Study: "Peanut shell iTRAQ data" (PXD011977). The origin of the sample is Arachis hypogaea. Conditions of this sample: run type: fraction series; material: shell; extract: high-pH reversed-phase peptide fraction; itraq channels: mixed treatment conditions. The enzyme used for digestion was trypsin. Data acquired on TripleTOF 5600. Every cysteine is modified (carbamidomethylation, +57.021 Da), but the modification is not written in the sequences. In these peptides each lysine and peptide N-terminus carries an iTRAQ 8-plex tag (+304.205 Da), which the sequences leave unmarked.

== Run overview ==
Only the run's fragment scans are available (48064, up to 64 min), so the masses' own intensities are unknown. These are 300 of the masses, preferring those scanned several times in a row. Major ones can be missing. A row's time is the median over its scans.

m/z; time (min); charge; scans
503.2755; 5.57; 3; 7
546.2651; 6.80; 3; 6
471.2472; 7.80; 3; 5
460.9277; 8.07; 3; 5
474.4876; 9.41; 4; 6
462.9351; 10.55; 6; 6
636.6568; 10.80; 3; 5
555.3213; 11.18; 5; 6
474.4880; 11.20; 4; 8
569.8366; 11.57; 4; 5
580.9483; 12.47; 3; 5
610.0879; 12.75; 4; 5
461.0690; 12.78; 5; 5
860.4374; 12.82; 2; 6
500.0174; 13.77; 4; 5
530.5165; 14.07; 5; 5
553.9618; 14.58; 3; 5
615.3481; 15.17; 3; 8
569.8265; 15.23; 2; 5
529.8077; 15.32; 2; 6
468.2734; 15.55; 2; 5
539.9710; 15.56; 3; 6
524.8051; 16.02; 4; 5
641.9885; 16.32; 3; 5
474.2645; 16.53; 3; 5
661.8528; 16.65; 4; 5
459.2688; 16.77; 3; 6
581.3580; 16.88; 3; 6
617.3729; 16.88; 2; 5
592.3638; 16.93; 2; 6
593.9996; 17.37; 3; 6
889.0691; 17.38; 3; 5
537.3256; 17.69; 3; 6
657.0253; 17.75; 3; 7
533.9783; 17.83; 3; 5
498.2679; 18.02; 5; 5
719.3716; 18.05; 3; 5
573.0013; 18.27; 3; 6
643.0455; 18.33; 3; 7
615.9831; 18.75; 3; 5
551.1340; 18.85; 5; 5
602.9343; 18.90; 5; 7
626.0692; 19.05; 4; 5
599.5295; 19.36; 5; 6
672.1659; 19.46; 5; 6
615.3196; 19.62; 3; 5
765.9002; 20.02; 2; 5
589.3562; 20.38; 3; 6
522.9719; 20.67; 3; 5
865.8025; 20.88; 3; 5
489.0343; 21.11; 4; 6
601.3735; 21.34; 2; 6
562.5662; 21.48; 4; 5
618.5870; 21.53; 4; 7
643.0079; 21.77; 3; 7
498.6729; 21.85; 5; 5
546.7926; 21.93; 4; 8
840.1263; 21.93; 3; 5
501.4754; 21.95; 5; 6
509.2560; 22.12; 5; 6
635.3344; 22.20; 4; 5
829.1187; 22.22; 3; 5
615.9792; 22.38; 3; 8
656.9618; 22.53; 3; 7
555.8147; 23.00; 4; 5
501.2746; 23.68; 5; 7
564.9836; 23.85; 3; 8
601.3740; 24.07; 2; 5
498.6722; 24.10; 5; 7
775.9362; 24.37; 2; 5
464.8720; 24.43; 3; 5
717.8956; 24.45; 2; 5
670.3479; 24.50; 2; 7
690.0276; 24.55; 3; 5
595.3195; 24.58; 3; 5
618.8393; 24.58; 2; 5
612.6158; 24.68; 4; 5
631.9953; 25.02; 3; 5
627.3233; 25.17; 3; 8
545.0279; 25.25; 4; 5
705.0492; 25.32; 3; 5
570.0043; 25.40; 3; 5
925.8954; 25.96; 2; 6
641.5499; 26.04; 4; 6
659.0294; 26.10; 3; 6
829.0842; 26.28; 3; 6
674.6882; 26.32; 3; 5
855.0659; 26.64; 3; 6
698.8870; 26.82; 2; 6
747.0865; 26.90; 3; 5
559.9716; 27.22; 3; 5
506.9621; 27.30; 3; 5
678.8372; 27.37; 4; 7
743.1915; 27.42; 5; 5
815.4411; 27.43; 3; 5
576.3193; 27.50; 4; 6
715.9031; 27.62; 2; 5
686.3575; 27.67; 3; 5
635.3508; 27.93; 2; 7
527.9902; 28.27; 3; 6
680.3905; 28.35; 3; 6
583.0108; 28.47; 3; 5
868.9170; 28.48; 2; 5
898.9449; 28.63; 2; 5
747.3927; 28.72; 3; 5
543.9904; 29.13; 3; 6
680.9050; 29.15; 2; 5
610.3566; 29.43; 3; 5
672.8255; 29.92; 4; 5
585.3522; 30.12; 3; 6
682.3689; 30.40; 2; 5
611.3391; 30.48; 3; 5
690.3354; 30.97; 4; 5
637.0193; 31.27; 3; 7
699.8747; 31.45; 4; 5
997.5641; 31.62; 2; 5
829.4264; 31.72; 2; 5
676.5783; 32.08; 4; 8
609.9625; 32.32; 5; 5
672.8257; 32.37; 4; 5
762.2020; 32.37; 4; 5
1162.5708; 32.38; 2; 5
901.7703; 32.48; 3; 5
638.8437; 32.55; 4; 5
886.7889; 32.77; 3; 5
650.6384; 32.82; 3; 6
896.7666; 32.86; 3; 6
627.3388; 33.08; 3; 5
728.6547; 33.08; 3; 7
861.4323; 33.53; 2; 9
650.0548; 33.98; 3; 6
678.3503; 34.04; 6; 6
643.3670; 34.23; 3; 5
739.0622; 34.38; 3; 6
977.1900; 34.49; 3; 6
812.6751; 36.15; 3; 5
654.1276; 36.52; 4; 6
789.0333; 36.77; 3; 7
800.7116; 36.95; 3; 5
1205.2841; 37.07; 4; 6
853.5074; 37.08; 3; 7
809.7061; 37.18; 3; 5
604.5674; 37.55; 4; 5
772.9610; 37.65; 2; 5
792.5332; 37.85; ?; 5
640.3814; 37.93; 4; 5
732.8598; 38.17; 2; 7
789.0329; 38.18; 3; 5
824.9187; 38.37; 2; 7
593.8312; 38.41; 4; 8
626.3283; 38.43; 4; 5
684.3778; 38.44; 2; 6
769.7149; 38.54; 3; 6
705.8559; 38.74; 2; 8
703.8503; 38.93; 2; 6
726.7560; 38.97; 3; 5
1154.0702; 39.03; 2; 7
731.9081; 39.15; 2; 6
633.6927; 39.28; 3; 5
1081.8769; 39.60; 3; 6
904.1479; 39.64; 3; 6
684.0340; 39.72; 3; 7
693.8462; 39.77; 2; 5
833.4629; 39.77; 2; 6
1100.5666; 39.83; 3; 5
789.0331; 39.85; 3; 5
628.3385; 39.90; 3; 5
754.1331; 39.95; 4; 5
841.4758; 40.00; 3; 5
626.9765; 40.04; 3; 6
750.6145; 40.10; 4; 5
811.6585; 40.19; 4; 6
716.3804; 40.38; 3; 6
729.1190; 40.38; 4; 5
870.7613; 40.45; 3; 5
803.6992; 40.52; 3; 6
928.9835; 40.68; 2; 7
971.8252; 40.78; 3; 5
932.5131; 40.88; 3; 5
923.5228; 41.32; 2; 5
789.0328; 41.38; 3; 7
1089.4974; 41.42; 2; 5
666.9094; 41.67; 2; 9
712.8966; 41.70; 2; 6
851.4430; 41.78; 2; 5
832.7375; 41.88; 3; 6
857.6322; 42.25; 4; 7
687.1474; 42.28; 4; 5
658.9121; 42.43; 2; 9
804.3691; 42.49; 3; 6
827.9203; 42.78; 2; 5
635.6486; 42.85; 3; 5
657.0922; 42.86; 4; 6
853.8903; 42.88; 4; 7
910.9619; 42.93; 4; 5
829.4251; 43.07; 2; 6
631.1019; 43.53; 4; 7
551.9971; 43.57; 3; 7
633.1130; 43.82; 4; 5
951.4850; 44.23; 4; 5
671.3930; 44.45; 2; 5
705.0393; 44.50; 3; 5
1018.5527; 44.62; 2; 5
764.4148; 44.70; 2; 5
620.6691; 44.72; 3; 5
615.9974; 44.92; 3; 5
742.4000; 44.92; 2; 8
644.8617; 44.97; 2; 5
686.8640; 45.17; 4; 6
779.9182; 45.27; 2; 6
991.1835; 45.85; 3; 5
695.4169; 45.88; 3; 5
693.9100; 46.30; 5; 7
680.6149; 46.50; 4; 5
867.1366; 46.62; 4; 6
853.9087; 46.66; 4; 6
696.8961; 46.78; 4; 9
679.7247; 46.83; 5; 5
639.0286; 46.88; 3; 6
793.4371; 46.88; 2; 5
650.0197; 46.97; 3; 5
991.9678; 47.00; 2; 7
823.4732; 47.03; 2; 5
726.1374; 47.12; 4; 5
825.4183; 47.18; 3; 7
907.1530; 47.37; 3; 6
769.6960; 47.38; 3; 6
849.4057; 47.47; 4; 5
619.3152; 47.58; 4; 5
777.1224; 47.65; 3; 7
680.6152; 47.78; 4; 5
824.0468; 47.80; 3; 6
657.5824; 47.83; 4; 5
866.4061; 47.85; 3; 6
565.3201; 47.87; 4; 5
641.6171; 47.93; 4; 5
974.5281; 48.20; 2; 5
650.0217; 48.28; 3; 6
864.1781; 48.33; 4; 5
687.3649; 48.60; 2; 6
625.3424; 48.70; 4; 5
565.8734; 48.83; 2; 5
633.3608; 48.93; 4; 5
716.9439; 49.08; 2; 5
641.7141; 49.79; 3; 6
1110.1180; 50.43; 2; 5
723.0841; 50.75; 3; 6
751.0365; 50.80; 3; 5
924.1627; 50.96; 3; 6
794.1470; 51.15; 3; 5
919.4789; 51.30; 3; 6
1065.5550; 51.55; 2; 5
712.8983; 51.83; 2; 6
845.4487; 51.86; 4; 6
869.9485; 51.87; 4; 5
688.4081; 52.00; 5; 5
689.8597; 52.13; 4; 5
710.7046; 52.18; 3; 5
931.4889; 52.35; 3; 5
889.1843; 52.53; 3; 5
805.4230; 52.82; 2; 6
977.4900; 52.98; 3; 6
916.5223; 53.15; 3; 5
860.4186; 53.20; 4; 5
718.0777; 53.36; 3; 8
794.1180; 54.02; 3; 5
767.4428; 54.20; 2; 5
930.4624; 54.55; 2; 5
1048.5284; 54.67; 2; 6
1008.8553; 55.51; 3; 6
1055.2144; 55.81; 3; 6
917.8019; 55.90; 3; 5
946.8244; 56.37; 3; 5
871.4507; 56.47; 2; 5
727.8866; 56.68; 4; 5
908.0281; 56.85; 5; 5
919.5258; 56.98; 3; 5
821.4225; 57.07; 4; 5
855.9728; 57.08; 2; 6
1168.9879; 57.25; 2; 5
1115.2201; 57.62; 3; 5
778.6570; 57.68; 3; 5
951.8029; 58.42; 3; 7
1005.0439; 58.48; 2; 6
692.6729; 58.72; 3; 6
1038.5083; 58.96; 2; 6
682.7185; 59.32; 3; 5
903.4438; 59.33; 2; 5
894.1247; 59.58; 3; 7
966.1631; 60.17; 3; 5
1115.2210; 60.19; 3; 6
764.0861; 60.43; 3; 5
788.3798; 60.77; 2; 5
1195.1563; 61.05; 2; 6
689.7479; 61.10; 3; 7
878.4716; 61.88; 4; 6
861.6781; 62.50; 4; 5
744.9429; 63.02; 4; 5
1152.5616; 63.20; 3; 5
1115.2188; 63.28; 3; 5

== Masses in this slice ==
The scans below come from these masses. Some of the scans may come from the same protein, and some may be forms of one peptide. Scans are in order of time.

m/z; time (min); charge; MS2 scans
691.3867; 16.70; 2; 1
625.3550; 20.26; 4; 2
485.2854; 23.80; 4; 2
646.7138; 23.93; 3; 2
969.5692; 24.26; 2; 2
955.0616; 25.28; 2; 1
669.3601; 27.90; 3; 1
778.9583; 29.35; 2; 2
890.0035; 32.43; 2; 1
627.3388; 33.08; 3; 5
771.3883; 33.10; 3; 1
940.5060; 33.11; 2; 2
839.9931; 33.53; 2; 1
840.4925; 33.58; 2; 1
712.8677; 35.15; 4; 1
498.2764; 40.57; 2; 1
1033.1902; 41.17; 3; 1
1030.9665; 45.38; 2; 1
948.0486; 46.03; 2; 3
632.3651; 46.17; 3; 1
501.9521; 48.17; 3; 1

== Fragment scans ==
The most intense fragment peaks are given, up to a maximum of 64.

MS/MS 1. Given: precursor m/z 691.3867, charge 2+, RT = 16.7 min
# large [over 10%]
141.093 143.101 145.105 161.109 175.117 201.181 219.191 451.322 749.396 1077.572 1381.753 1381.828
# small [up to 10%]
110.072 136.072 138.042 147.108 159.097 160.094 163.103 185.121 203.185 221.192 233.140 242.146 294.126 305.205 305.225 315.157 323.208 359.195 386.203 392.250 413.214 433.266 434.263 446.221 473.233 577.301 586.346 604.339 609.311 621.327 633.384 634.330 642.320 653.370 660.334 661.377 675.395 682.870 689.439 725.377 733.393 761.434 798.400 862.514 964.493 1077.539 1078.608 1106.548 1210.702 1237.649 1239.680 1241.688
Assignments:
175.117  y1
621.327  y5
749.396  y6
392.250  b1
633.384  b3
761.434  b4
1078.608  b7
386.203  y3-NH3
682.870  p-NH3++
1381.753  p
Best hit: SQIQFAVER
How sure: 90%
Source protein: Methyltransferase (Ahy_B02g058066, A0A445ADS3)

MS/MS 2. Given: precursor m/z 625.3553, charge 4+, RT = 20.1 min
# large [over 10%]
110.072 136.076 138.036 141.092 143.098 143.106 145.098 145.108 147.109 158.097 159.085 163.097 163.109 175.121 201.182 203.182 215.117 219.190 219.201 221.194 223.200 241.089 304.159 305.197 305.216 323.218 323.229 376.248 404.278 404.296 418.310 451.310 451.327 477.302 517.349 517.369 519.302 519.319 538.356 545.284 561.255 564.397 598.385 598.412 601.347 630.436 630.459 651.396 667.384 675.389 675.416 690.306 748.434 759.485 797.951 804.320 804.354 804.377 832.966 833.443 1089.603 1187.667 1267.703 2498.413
Assignments:
451.310  y1
598.385  y2
404.278  b1
519.302  b2
832.966  b9++
675.389  b6-H2O++
2498.413  p
110.072  imm(H)
Best hit: VDWKETPEAHVFK
How sure: 60%
Source protein: SHSP domain-containing protein (Ahy_A03g011517, A0A445DQZ1), if the peptide is right

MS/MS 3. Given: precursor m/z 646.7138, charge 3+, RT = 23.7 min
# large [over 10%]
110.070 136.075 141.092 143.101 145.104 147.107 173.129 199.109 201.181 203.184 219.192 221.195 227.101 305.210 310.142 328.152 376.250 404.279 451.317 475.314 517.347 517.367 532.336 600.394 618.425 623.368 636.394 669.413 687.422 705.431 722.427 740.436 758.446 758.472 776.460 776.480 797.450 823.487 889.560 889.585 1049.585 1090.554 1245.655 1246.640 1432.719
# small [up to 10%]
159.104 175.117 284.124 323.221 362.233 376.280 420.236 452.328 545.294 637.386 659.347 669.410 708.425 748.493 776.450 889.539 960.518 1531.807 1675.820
Assignments:
451.317  y1
623.368  y3
722.427  y4
823.487  y5
1049.585  y7
404.279  b1
517.367  b2
618.425  b3
705.431  b4
776.480  b5
889.560  b6
600.394  b3-H2O
687.422  b4-H2O
758.472  b5-H2O
376.280  a1
328.152  internal PET
305.210  whole tag
Best hit: VITSAIPETVGDK
How sure: 99%
Source protein: Delta-1-pyrroline-5-carboxylate synthase (Ahy_B04g072623, A0A444ZNE3)
Probably mixed in: AVGHAGYEVGADVSGVVAGGAK/4 at m/z 645.60, with b2 475.314, b3 532.336, y4 636.394, b5 740.436, b6 797.450, b7 960.518, b10 1245.655

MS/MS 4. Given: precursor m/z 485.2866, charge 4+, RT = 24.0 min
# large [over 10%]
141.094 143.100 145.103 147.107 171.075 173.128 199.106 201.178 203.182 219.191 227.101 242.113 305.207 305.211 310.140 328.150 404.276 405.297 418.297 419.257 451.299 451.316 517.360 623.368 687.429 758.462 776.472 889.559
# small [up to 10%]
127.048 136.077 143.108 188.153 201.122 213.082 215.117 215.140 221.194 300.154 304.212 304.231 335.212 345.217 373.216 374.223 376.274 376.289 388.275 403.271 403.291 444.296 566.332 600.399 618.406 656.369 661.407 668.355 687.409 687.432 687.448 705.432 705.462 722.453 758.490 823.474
Same neutral mass as scan 3, at another charge and at about the same time. Recurring here: that scan's b1, b2, b4, b5, b6, y1, y3 and y5.
Assignments:
451.316  y1
566.332  y2
623.368  y3
823.474  y5
404.276  b1
517.360  b2
618.406  b3
705.432  b4
776.472  b5
889.559  b6
600.399  b3-H2O
687.432  b4-H2O
758.462  b5-H2O
305.211  whole tag
Best hit: VITSAIPETVGDK
How sure: 99%
Source protein: Delta-1-pyrroline-5-carboxylate synthase (Ahy_B04g072623, A0A444ZNE3)

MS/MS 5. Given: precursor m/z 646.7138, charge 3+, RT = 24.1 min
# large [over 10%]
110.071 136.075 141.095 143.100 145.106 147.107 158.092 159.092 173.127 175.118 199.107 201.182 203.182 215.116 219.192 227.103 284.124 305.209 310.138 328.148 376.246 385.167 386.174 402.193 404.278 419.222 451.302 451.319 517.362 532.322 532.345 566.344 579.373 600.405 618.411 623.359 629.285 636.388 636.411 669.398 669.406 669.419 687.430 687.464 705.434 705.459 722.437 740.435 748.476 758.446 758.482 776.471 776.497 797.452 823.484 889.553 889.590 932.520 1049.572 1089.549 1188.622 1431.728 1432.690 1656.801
The same precursor as scan 3 and at about the same time. The peaks in common include that scan's b4, b5, b6, y1, y3, y4, y5 and y7.
Assignments:
451.319  y1
566.344  y2
623.359  y3
722.437  y4
823.484  y5
1049.572  y7
404.278  b1
517.362  b2
618.411  b3
705.434  b4
776.471  b5
889.553  b6
600.405  b3-H2O
687.430  b4-H2O
758.482  b5-H2O
310.138  internal PET-H2O
328.148  internal PET
305.209  whole tag
Best hit: VITSAIPETVGDK
How sure: 99%
Source protein: Delta-1-pyrroline-5-carboxylate synthase (Ahy_B04g072623, A0A444ZNE3)
Probably mixed in: AVGHAGYEVGADVSGVVAGGAK/4 at m/z 645.60, with y3 579.373, b4 669.398, b5 740.435, b6 797.452, b8 1089.549, b9 1188.622

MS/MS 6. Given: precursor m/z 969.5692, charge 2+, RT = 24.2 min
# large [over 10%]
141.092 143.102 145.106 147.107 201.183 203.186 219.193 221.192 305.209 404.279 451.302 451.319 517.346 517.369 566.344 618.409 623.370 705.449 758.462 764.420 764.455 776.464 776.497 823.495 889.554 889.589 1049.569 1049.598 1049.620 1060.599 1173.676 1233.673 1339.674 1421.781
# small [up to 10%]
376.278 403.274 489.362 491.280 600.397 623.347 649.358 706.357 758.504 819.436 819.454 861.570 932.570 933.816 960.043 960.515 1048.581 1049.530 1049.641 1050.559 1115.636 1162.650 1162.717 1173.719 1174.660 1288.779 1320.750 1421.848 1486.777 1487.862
Same neutral mass as scan 3, in a different charge state. The peaks in common include that scan's b1, b2, b5, b6, y1, y3, y5 and y7.
Assignments:
451.319  y1
566.344  y2
623.370  y3
823.495  y5
1049.569  y7
1162.650  y8
1320.750  y10
1421.781  y11
404.279  b1
517.369  b2
618.409  b3
705.449  b4
776.497  b5
889.554  b6
600.397  b3-H2O
758.462  b5-H2O
489.362  a2
861.570  a6
Best hit: VITSAIPETVGDK
How sure: 99%
Source protein: Delta-1-pyrroline-5-carboxylate synthase (Ahy_B04g072623, A0A444ZNE3)
Probably mixed in: GESAGLLQLPTDK/2 at m/z 969.06, with b2 491.280, b6 819.454, b8 1060.599, b9 1173.676, y9 1288.779

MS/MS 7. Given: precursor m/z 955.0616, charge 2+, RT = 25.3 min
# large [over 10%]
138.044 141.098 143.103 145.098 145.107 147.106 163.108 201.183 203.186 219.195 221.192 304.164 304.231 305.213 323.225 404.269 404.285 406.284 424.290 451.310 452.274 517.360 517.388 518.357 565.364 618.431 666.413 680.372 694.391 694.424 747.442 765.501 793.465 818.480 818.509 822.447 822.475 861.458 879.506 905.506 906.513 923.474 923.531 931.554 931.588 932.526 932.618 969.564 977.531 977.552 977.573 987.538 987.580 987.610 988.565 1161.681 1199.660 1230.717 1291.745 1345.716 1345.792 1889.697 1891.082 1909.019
Assignments:
451.310  y1
565.364  y3
977.552  y7
1161.681  y9
404.285  b1
517.360  b2
747.442  b4
818.480  b5
931.588  b6
305.213  whole tag
Best hit: VITEAIPDTVGGK selected as M+1
How sure: 98%
Source protein: a variant or close relative of Delta-1-pyrroline-5-carboxylate synthase (Ahy_B04g072623, A0A444ZNE3)

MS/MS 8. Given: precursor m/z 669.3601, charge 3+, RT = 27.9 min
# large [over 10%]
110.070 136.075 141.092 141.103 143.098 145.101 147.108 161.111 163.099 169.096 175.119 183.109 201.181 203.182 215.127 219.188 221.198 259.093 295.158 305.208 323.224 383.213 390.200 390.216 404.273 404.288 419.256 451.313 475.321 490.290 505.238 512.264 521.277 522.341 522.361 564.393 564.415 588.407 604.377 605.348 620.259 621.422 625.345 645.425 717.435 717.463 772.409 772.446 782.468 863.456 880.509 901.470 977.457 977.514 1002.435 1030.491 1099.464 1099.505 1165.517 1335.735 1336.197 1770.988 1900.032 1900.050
Assignments: none
Best hit: not identified

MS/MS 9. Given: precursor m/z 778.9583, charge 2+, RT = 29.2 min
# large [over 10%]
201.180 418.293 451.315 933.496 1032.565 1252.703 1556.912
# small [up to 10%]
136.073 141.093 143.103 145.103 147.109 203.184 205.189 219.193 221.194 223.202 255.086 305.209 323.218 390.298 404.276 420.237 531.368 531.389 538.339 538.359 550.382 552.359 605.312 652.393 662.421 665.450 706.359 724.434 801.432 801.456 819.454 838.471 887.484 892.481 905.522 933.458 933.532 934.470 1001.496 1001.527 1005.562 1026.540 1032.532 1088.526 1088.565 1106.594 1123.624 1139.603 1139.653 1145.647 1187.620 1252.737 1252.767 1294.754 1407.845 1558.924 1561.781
Assignments:
451.315  y1
552.359  y2
665.450  y3
1026.540  y6
418.293  b1
531.389  b2
662.421  b3
892.481  b5
1005.562  b6
1106.594  b7
390.298  a1
1556.912  p
305.209  whole tag
Best hit: LLMDDLTK
How sure: 99%
Source protein: NADPH-protochlorophyllide oxidoreductase (Ahy_A08g040226, A0A445BZ81)

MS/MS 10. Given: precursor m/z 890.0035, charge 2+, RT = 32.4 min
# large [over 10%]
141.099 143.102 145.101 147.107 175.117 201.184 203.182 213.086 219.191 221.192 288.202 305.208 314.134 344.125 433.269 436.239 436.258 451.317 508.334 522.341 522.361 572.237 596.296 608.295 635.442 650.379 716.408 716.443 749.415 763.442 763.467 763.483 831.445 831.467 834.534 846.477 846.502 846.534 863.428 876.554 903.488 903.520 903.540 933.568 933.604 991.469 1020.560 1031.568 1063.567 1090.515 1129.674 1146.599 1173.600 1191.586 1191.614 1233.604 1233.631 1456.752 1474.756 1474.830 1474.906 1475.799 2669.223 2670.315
Assignments:
175.117  y1
288.202  y2
716.443  y6
831.467  y7
1031.568  y9
1146.599  y10
1233.631  y11
433.269  b1
1063.567  b7
831.445  b5-H2O
1474.756  b11-NH3
Best hit: QLSDTVN(+0.98)SLLDLR
How sure: 40%
Source protein: a variant or close relative of Delta-1-pyrroline-5-carboxylate synthase (Ahy_B04g072623, A0A444ZNE3), if the peptide is right

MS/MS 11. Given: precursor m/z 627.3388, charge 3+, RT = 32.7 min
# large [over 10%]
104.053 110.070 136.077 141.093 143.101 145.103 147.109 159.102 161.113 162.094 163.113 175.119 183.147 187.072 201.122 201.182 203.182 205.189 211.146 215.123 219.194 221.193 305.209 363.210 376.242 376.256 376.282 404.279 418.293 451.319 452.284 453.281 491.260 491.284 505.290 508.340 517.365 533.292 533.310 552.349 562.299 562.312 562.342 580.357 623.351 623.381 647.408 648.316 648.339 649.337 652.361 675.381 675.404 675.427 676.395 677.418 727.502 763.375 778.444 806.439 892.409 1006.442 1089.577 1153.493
Assignments:
175.119  y1
533.310  y5
648.339  y6
892.409  y8
1006.442  y9
1153.493  y10
404.279  b1
517.365  b2
727.502  b4
376.282  a1
Best hit: VIPIFNEN(+0.98)DAVSTR
How sure: 85%
Next best: VIPIFN(+0.98)ENDAVSTR (prob. 10%)
These differ only in where the modification sits.
Source protein: Delta-1-pyrroline-5-carboxylate synthase (Ahy_B04g072623, A0A444ZNE3)

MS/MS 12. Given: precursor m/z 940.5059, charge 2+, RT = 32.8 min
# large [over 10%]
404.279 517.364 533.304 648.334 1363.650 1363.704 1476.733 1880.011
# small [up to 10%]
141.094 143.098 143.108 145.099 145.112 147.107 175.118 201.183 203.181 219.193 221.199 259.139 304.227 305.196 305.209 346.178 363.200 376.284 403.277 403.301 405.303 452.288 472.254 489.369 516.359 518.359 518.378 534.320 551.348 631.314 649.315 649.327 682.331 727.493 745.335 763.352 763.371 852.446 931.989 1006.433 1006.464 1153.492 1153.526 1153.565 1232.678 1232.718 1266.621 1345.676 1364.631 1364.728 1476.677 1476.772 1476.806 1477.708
Same neutral mass as scan 11, in a different charge state and at about the same time. Recurring here: that scan's b1, b2, b4, y1, y5, y6 and y9.
Assignments:
175.118  y1
363.200  y3
533.304  y5
648.334  y6
763.352  y7
1006.433  y9
1153.526  y10
1266.621  y11
1363.650  y12
682.331  y12++
1476.733  y13
404.279  b1
517.364  b2
727.493  b4
1232.678  b8
259.139  y2-NH3
346.178  y3-NH3
631.314  y6-NH3
745.335  y7-H2O
376.284  a1
489.369  a2
931.989  p-NH3++
1880.011  p
472.254  internal PIFN
Best hit: VIPIFNEN(+0.98)DAVSTR
How sure: 98%
Source protein: Delta-1-pyrroline-5-carboxylate synthase (Ahy_B04g072623, A0A444ZNE3)

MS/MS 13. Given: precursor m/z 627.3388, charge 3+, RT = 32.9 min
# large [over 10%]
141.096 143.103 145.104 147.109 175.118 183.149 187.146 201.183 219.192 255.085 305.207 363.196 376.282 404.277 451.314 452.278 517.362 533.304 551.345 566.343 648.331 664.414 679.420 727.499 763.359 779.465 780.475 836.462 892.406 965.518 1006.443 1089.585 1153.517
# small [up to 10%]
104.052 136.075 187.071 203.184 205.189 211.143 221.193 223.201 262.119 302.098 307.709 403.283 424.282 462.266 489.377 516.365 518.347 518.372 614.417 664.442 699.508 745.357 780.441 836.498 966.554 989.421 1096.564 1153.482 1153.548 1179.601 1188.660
The same precursor as scan 11 and at about the same time. Recurring here: scan 11's b2, b4, y1, y5, y6, y8, y9 and y10.
Assignments:
175.118  y1
363.196  y3
462.266  y4
533.304  y5
648.331  y6
763.359  y7
892.406  y8
1006.443  y9
1153.517  y10
404.277  b1
517.362  b2
614.417  b3
727.499  b4
745.357  y7-H2O
989.421  y9-NH3
376.282  a1
489.377  a2
699.508  a4
302.098  internal N(+0.98)DA
Best hit: VIPIFNEN(+0.98)DAVSTR
How sure: 99%
Source protein: Delta-1-pyrroline-5-carboxylate synthase (Ahy_B04g072623, A0A444ZNE3)

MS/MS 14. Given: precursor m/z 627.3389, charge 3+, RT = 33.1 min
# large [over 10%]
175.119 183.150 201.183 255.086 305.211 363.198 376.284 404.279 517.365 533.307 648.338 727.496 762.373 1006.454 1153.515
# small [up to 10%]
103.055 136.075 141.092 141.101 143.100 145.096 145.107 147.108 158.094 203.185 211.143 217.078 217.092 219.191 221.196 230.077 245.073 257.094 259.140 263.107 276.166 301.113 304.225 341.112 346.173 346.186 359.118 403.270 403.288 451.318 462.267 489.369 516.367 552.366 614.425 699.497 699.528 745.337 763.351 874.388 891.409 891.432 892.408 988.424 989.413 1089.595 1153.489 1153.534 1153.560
The same precursor as scan 11 and at about the same time. A modification may sit on another residue here, which would move the fragments between the two sites. The peaks in common include that scan's b1, b2, b4, y1, y5, y6, y9 and y10.
Assignments:
175.119  y1
276.166  y2
363.198  y3
462.267  y4
533.307  y5
648.338  y6
762.373  y7
891.409  y8
1006.454  y9
1153.515  y10
404.279  b1
517.365  b2
614.425  b3
727.496  b4
158.094  y1-NH3
259.140  y2-NH3
346.173  y3-NH3
745.337  y7-NH3
874.388  y8-NH3
988.424  y9-H2O
989.413  y9-NH3
376.284  a1
489.369  a2
183.150  internal IP-CO
211.143  internal IP
230.077  internal ND
301.113  internal NDA
341.112  internal N(+0.98)EN-H2O
359.118  internal N(+0.98)EN
305.211  whole tag
Best hit: VIPIFN(+0.98)ENDAVSTR
How sure: 55%
Next best: VIPIFNEN(+0.98)DAVSTR (prob. 40%)
These differ only in where the modification sits.
Source protein: Delta-1-pyrroline-5-carboxylate synthase (Ahy_B04g072623, A0A444ZNE3)

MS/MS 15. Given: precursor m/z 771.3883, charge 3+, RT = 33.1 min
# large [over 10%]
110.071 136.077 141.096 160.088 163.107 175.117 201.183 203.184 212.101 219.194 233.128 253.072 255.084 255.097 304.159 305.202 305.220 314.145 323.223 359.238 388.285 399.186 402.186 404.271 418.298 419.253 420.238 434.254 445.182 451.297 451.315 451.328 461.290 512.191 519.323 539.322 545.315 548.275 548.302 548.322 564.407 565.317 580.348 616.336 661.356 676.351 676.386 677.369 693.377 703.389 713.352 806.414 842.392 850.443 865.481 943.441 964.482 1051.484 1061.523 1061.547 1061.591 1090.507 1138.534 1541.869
Assignments:
175.117  y1
359.238  y3
616.336  y6
850.443  y8
964.482  y9
1061.547  y10
419.253  b1
548.302  b2
676.351  b3
1051.484  b6
1138.534  b7
136.077  imm(Y)
Best hit: NEQPYDSIPNFSAADALR
How sure: 99%
Source protein: Protein FAM91A1 (Ahy_A04g021560, A0A445DKT4)

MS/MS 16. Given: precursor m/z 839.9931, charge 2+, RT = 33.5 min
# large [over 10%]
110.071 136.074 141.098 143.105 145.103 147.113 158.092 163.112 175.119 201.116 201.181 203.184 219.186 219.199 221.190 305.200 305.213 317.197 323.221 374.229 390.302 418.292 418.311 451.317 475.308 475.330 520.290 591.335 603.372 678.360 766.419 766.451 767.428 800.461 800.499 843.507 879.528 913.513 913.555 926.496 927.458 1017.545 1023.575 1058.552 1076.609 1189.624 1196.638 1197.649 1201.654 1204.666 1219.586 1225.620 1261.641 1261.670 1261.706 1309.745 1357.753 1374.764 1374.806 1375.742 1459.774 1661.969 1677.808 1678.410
Assignments:
175.119  y1
800.461  y8
913.555  y9
1076.609  y10
1204.666  y11
1261.706  y12
418.292  b1
603.372  b3
766.451  b4
879.528  b5
158.092  y1-NH3
1374.764  b11-NH3
390.302  a1
136.074  imm(Y)
305.213  whole tag
Best hit: LGQYIPISGGTLR
How sure: 90%
Source protein: Methyltransferase (Ahy_B02g058066, A0A445ADS3)

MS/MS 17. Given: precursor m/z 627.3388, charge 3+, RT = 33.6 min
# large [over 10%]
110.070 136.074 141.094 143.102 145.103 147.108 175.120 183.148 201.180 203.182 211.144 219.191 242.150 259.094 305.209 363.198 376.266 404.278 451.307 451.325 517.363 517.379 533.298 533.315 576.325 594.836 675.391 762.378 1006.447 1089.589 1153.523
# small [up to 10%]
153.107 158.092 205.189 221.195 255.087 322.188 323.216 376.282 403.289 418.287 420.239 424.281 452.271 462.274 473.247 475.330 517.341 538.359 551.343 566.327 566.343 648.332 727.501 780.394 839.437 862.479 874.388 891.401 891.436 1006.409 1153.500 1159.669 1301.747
The same precursor as scan 11. A modification may sit on another residue here, which would move the fragments between the two sites. Shared peaks include scan 11's b1, b2, b4, y1, y5, y6 and y9.
Assignments:
175.120  y1
363.198  y3
462.274  y4
533.298  y5
648.332  y6
762.378  y7
891.401  y8
1006.447  y9
1153.523  y10
404.278  b1
517.363  b2
727.501  b4
158.092  y1-NH3
874.388  y8-NH3
376.282  a1
Best hit: VIPIFN(+0.98)ENDAVSTR
How sure: 95%
Source protein: Delta-1-pyrroline-5-carboxylate synthase (Ahy_B04g072623, A0A444ZNE3)

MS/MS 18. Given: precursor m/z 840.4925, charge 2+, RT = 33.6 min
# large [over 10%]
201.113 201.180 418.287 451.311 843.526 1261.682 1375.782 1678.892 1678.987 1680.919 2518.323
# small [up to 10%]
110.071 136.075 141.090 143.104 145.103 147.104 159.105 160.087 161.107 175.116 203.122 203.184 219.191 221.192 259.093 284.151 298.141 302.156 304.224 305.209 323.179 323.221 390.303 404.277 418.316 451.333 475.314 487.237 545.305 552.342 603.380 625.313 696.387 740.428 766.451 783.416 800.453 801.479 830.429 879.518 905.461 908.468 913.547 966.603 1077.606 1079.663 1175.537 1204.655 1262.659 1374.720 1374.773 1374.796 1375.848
Assignments:
175.116  y1
800.453  y8
913.547  y9
1204.655  y11
1261.682  y12
418.287  b1
475.314  b2
603.380  b3
766.451  b4
879.518  b5
783.416  y8-NH3
1374.773  b11-NH3
390.303  a1
136.075  imm(Y)
305.209  whole tag
1375.782  b11-NH3 iso1
Best hit: LGQYIPISGGTLR selected as M+1
How sure: 80%
Source protein: Methyltransferase (Ahy_B02g058066, A0A445ADS3), if the peptide is right

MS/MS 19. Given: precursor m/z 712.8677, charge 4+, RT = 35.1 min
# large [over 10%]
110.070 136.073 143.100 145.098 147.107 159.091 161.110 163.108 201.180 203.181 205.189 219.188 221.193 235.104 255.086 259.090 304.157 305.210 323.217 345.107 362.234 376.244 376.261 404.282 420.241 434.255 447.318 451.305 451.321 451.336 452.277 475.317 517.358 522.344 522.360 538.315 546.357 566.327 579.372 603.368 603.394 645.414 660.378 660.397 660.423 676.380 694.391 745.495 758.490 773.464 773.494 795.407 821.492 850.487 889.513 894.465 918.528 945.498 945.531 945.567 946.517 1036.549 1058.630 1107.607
Assignments:
451.321  y1
522.360  y2
579.372  y3
694.391  y4
362.234  b1
475.317  b2
546.357  b3
603.368  b4
660.397  b5
773.494  b6
945.531  b8
1058.630  b9
676.380  y4-H2O
447.318  a2
345.107  internal DGGD
305.210  whole tag
Best hit: GLAGGLN(+0.98)GLNSSAMIDGGDFDGAK selected as M+2
How sure: 90%
Source protein: NADPH-protochlorophyllide oxidoreductase (Ahy_A08g040226, A0A445BZ81)

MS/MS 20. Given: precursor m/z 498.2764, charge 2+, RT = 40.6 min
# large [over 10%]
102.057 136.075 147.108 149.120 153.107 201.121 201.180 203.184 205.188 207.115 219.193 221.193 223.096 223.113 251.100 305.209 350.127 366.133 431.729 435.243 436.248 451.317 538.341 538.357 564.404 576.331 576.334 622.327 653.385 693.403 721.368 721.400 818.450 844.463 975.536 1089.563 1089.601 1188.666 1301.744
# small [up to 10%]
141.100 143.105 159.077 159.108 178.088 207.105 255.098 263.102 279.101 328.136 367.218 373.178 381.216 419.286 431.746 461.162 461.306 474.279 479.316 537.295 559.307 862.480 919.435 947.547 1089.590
Assignments: none
Best hit: not identified

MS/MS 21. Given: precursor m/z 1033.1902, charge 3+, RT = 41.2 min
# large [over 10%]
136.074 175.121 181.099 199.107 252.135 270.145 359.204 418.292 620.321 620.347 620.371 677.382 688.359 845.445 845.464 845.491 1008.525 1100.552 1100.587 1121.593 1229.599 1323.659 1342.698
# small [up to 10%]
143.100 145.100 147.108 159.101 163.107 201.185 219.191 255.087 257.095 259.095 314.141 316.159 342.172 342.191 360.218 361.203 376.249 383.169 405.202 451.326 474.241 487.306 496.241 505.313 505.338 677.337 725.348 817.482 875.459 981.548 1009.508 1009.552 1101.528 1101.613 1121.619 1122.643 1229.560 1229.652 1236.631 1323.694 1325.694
Assignments:
175.121  y1
359.204  y3
688.359  y6
1100.552  y10
1229.599  y11
1342.698  y12
418.292  b1
505.338  b2
620.347  b3
677.382  b4
845.464  b6
1008.525  b7
1121.619  b8
1236.631  b9
1323.659  b10
342.172  y3-NH3
181.099  internal PT-H2O
199.107  internal PT
252.135  internal PTA-H2O
270.145  internal PTA
136.074  imm(Y)
Best hit: LSN(+0.98)GPAYLN(+0.98)SPTAYIEPESVTLDPSR
How sure: 95%
Source protein: a variant or close relative of Delta-1-pyrroline-5-carboxylate synthase (Ahy_B04g072623, A0A444ZNE3)

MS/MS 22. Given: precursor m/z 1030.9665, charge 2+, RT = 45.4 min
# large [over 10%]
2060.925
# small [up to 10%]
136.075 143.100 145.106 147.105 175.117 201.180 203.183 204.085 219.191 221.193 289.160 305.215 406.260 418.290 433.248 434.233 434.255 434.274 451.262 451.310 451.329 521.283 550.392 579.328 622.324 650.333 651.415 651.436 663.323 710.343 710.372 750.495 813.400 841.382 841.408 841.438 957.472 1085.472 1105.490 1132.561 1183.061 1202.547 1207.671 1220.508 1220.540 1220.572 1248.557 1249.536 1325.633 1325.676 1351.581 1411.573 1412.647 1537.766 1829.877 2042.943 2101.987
Assignments:
175.117  y1
451.262  y3
579.328  y4
710.372  y5
841.408  y6
1085.472  y8
1248.557  y9
434.255  b1
521.283  b2
650.333  b3
813.400  b4
1105.490  b6
1220.540  b7
1351.581  b8
434.233  y3-NH3
406.260  a1
622.324  a3
2060.925  p
136.075  imm(Y)
305.215  whole tag
Best hit: ESEYYEDMMQYLR
How sure: 99%
Source protein: Protein FAM91A1 (Ahy_A04g021560, A0A445DKT4)

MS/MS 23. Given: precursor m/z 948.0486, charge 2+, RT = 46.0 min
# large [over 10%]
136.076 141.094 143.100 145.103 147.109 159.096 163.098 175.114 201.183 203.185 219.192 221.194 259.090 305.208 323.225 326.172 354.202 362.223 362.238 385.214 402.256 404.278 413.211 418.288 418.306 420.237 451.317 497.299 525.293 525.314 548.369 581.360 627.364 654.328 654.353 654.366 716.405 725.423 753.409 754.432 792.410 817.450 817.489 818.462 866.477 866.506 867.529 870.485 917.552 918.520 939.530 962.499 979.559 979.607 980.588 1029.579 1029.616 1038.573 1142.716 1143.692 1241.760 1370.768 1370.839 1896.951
Assignments:
716.405  y8
817.450  y9
1029.616  y11
1241.760  y13
362.238  b1
525.293  b2
654.328  b3
753.409  b4
866.506  b5
979.559  b6
385.214  y4-NH3
497.299  a2
939.530  p-NH3++
136.076  imm(Y)
Best hit: GYEVILVTSGAVGLGR
How sure: 99%
Source protein: Delta-1-pyrroline-5-carboxylate synthase (Ahy_B04g072623, A0A444ZNE3)

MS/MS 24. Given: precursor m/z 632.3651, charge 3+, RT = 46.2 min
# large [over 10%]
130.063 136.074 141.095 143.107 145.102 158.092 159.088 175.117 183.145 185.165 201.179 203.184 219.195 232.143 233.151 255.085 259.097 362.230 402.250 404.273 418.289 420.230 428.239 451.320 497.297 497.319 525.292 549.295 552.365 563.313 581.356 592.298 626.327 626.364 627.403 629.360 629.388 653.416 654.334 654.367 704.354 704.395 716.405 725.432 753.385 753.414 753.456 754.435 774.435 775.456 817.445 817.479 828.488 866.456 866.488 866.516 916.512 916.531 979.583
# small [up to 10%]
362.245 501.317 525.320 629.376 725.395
The same neutral mass as scan 23, at another charge and at about the same time. Shared peaks include scan 23's b1, b2, b3, b4, b5, y8 and y9.
Assignments:
175.117  y1
232.143  y2
402.250  y4
501.317  y5
629.376  y7
716.405  y8
817.445  y9
916.512  y10
362.230  b1
525.292  b2
654.334  b3
753.414  b4
866.488  b5
979.583  b6
158.092  y1-NH3
497.297  a2
626.364  p-H2O+++
136.074  imm(Y)
Best hit: GYEVILVTSGAVGLGR
How sure: 99%
Source protein: Delta-1-pyrroline-5-carboxylate synthase (Ahy_B04g072623, A0A444ZNE3)

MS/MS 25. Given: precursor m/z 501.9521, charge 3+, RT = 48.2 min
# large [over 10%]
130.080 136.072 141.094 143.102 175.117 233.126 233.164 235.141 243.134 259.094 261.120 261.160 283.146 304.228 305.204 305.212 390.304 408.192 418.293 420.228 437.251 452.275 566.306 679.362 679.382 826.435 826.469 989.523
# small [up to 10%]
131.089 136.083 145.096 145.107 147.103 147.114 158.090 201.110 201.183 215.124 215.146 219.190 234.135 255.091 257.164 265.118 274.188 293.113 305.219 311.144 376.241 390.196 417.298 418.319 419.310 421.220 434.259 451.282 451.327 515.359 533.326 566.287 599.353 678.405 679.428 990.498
Assignments:
175.117  y1
274.188  y2
437.251  y3
566.287  y4
679.382  y5
826.435  y6
989.523  y7
418.293  b1
515.359  b2
678.405  b3
158.090  y1-NH3
257.164  y2-NH3
420.228  y3-NH3
390.304  a1
408.192  internal PYF
305.212  whole tag
Best hit: IPYFIEYVR
How sure: 99%
Source protein: Serine aminopeptidase S33 domain-containing protein (Ahy_B06g081144, A0A444YK88)

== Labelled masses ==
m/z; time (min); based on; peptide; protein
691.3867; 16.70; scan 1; SQIQFAVER; Methyltransferase (A0A445ADS3)
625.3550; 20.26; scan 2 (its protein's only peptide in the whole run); VDWKETPEAHVFK (uncertain); SHSP domain-containing protein (A0A445DQZ1), if the peptide is right (rests on one peptide)
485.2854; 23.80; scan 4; VITSAIPETVGDK; Delta-1-pyrroline-5-carboxylate synthase (A0A444ZNE3)
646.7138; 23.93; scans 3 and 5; VITSAIPETVGDK; Delta-1-pyrroline-5-carboxylate synthase (A0A444ZNE3)
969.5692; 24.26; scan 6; VITSAIPETVGDK; Delta-1-pyrroline-5-carboxylate synthase (A0A444ZNE3)
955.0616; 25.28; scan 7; VITEAIPDTVGGK selected as M+1; a variant or close relative of Delta-1-pyrroline-5-carboxylate synthase (A0A444ZNE3)
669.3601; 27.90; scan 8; unknown; -
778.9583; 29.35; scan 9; LLMDDLTK; NADPH-protochlorophyllide oxidoreductase (A0A445BZ81)
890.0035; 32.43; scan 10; QLSDTVN(+0.98)SLLDLR (only a guess); a variant or close relative of Delta-1-pyrroline-5-carboxylate synthase (A0A444ZNE3), if the peptide is right
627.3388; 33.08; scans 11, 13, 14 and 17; VIPIFNEN(+0.98)DAVSTR; Delta-1-pyrroline-5-carboxylate synthase (A0A444ZNE3)
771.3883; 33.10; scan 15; NEQPYDSIPNFSAADALR; Protein FAM91A1 (A0A445DKT4)
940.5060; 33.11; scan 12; VIPIFNEN(+0.98)DAVSTR; Delta-1-pyrroline-5-carboxylate synthase (A0A444ZNE3)
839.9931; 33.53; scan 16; LGQYIPISGGTLR; Methyltransferase (A0A445ADS3)
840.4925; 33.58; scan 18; LGQYIPISGGTLR selected as M+1 (uncertain); Methyltransferase (A0A445ADS3), if the peptide is right
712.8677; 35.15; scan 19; GLAGGLN(+0.98)GLNSSAMIDGGDFDGAK selected as M+2; NADPH-protochlorophyllide oxidoreductase (A0A445BZ81)
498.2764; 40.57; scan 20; unknown; -
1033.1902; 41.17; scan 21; LSN(+0.98)GPAYLN(+0.98)SPTAYIEPESVTLDPSR; a variant or close relative of Delta-1-pyrroline-5-carboxylate synthase (A0A444ZNE3)
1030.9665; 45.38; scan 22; ESEYYEDMMQYLR; Protein FAM91A1 (A0A445DKT4)
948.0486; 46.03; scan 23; GYEVILVTSGAVGLGR; Delta-1-pyrroline-5-carboxylate synthase (A0A444ZNE3)
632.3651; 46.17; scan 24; GYEVILVTSGAVGLGR; Delta-1-pyrroline-5-carboxylate synthase (A0A444ZNE3)
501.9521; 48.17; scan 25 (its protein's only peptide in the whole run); IPYFIEYVR; Serine aminopeptidase S33 domain-containing protein (A0A444YK88) (rests on one peptide)

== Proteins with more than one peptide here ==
- Scans 1 and 16: 2 peptides of Methyltransferase (Ahy_B02g058066, A0A445ADS3). These scans cover residues 191-203 and 237-245 of its 612 residues. Scan 18 may belong here too.
- Scans 3, 4, 5, 6, 7, 11, 12, 13, 14, 17, 21, 23 and 24: 5 peptides of Delta-1-pyrroline-5-carboxylate synthase (Ahy_B04g072623, A0A444ZNE3) or of its close relatives. Scan 10 may belong here too.
- Scans 9 and 19: 2 peptides of NADPH-protochlorophyllide oxidoreductase (Ahy_A08g040226, A0A445BZ81). These scans cover residues 206-213 and 249-272 of its 399 residues.
- Scans 15 and 22: 2 peptides of Protein FAM91A1 (Ahy_A04g021560, A0A445DKT4). These scans cover residues 66-78 and 114-131 of its 970 residues.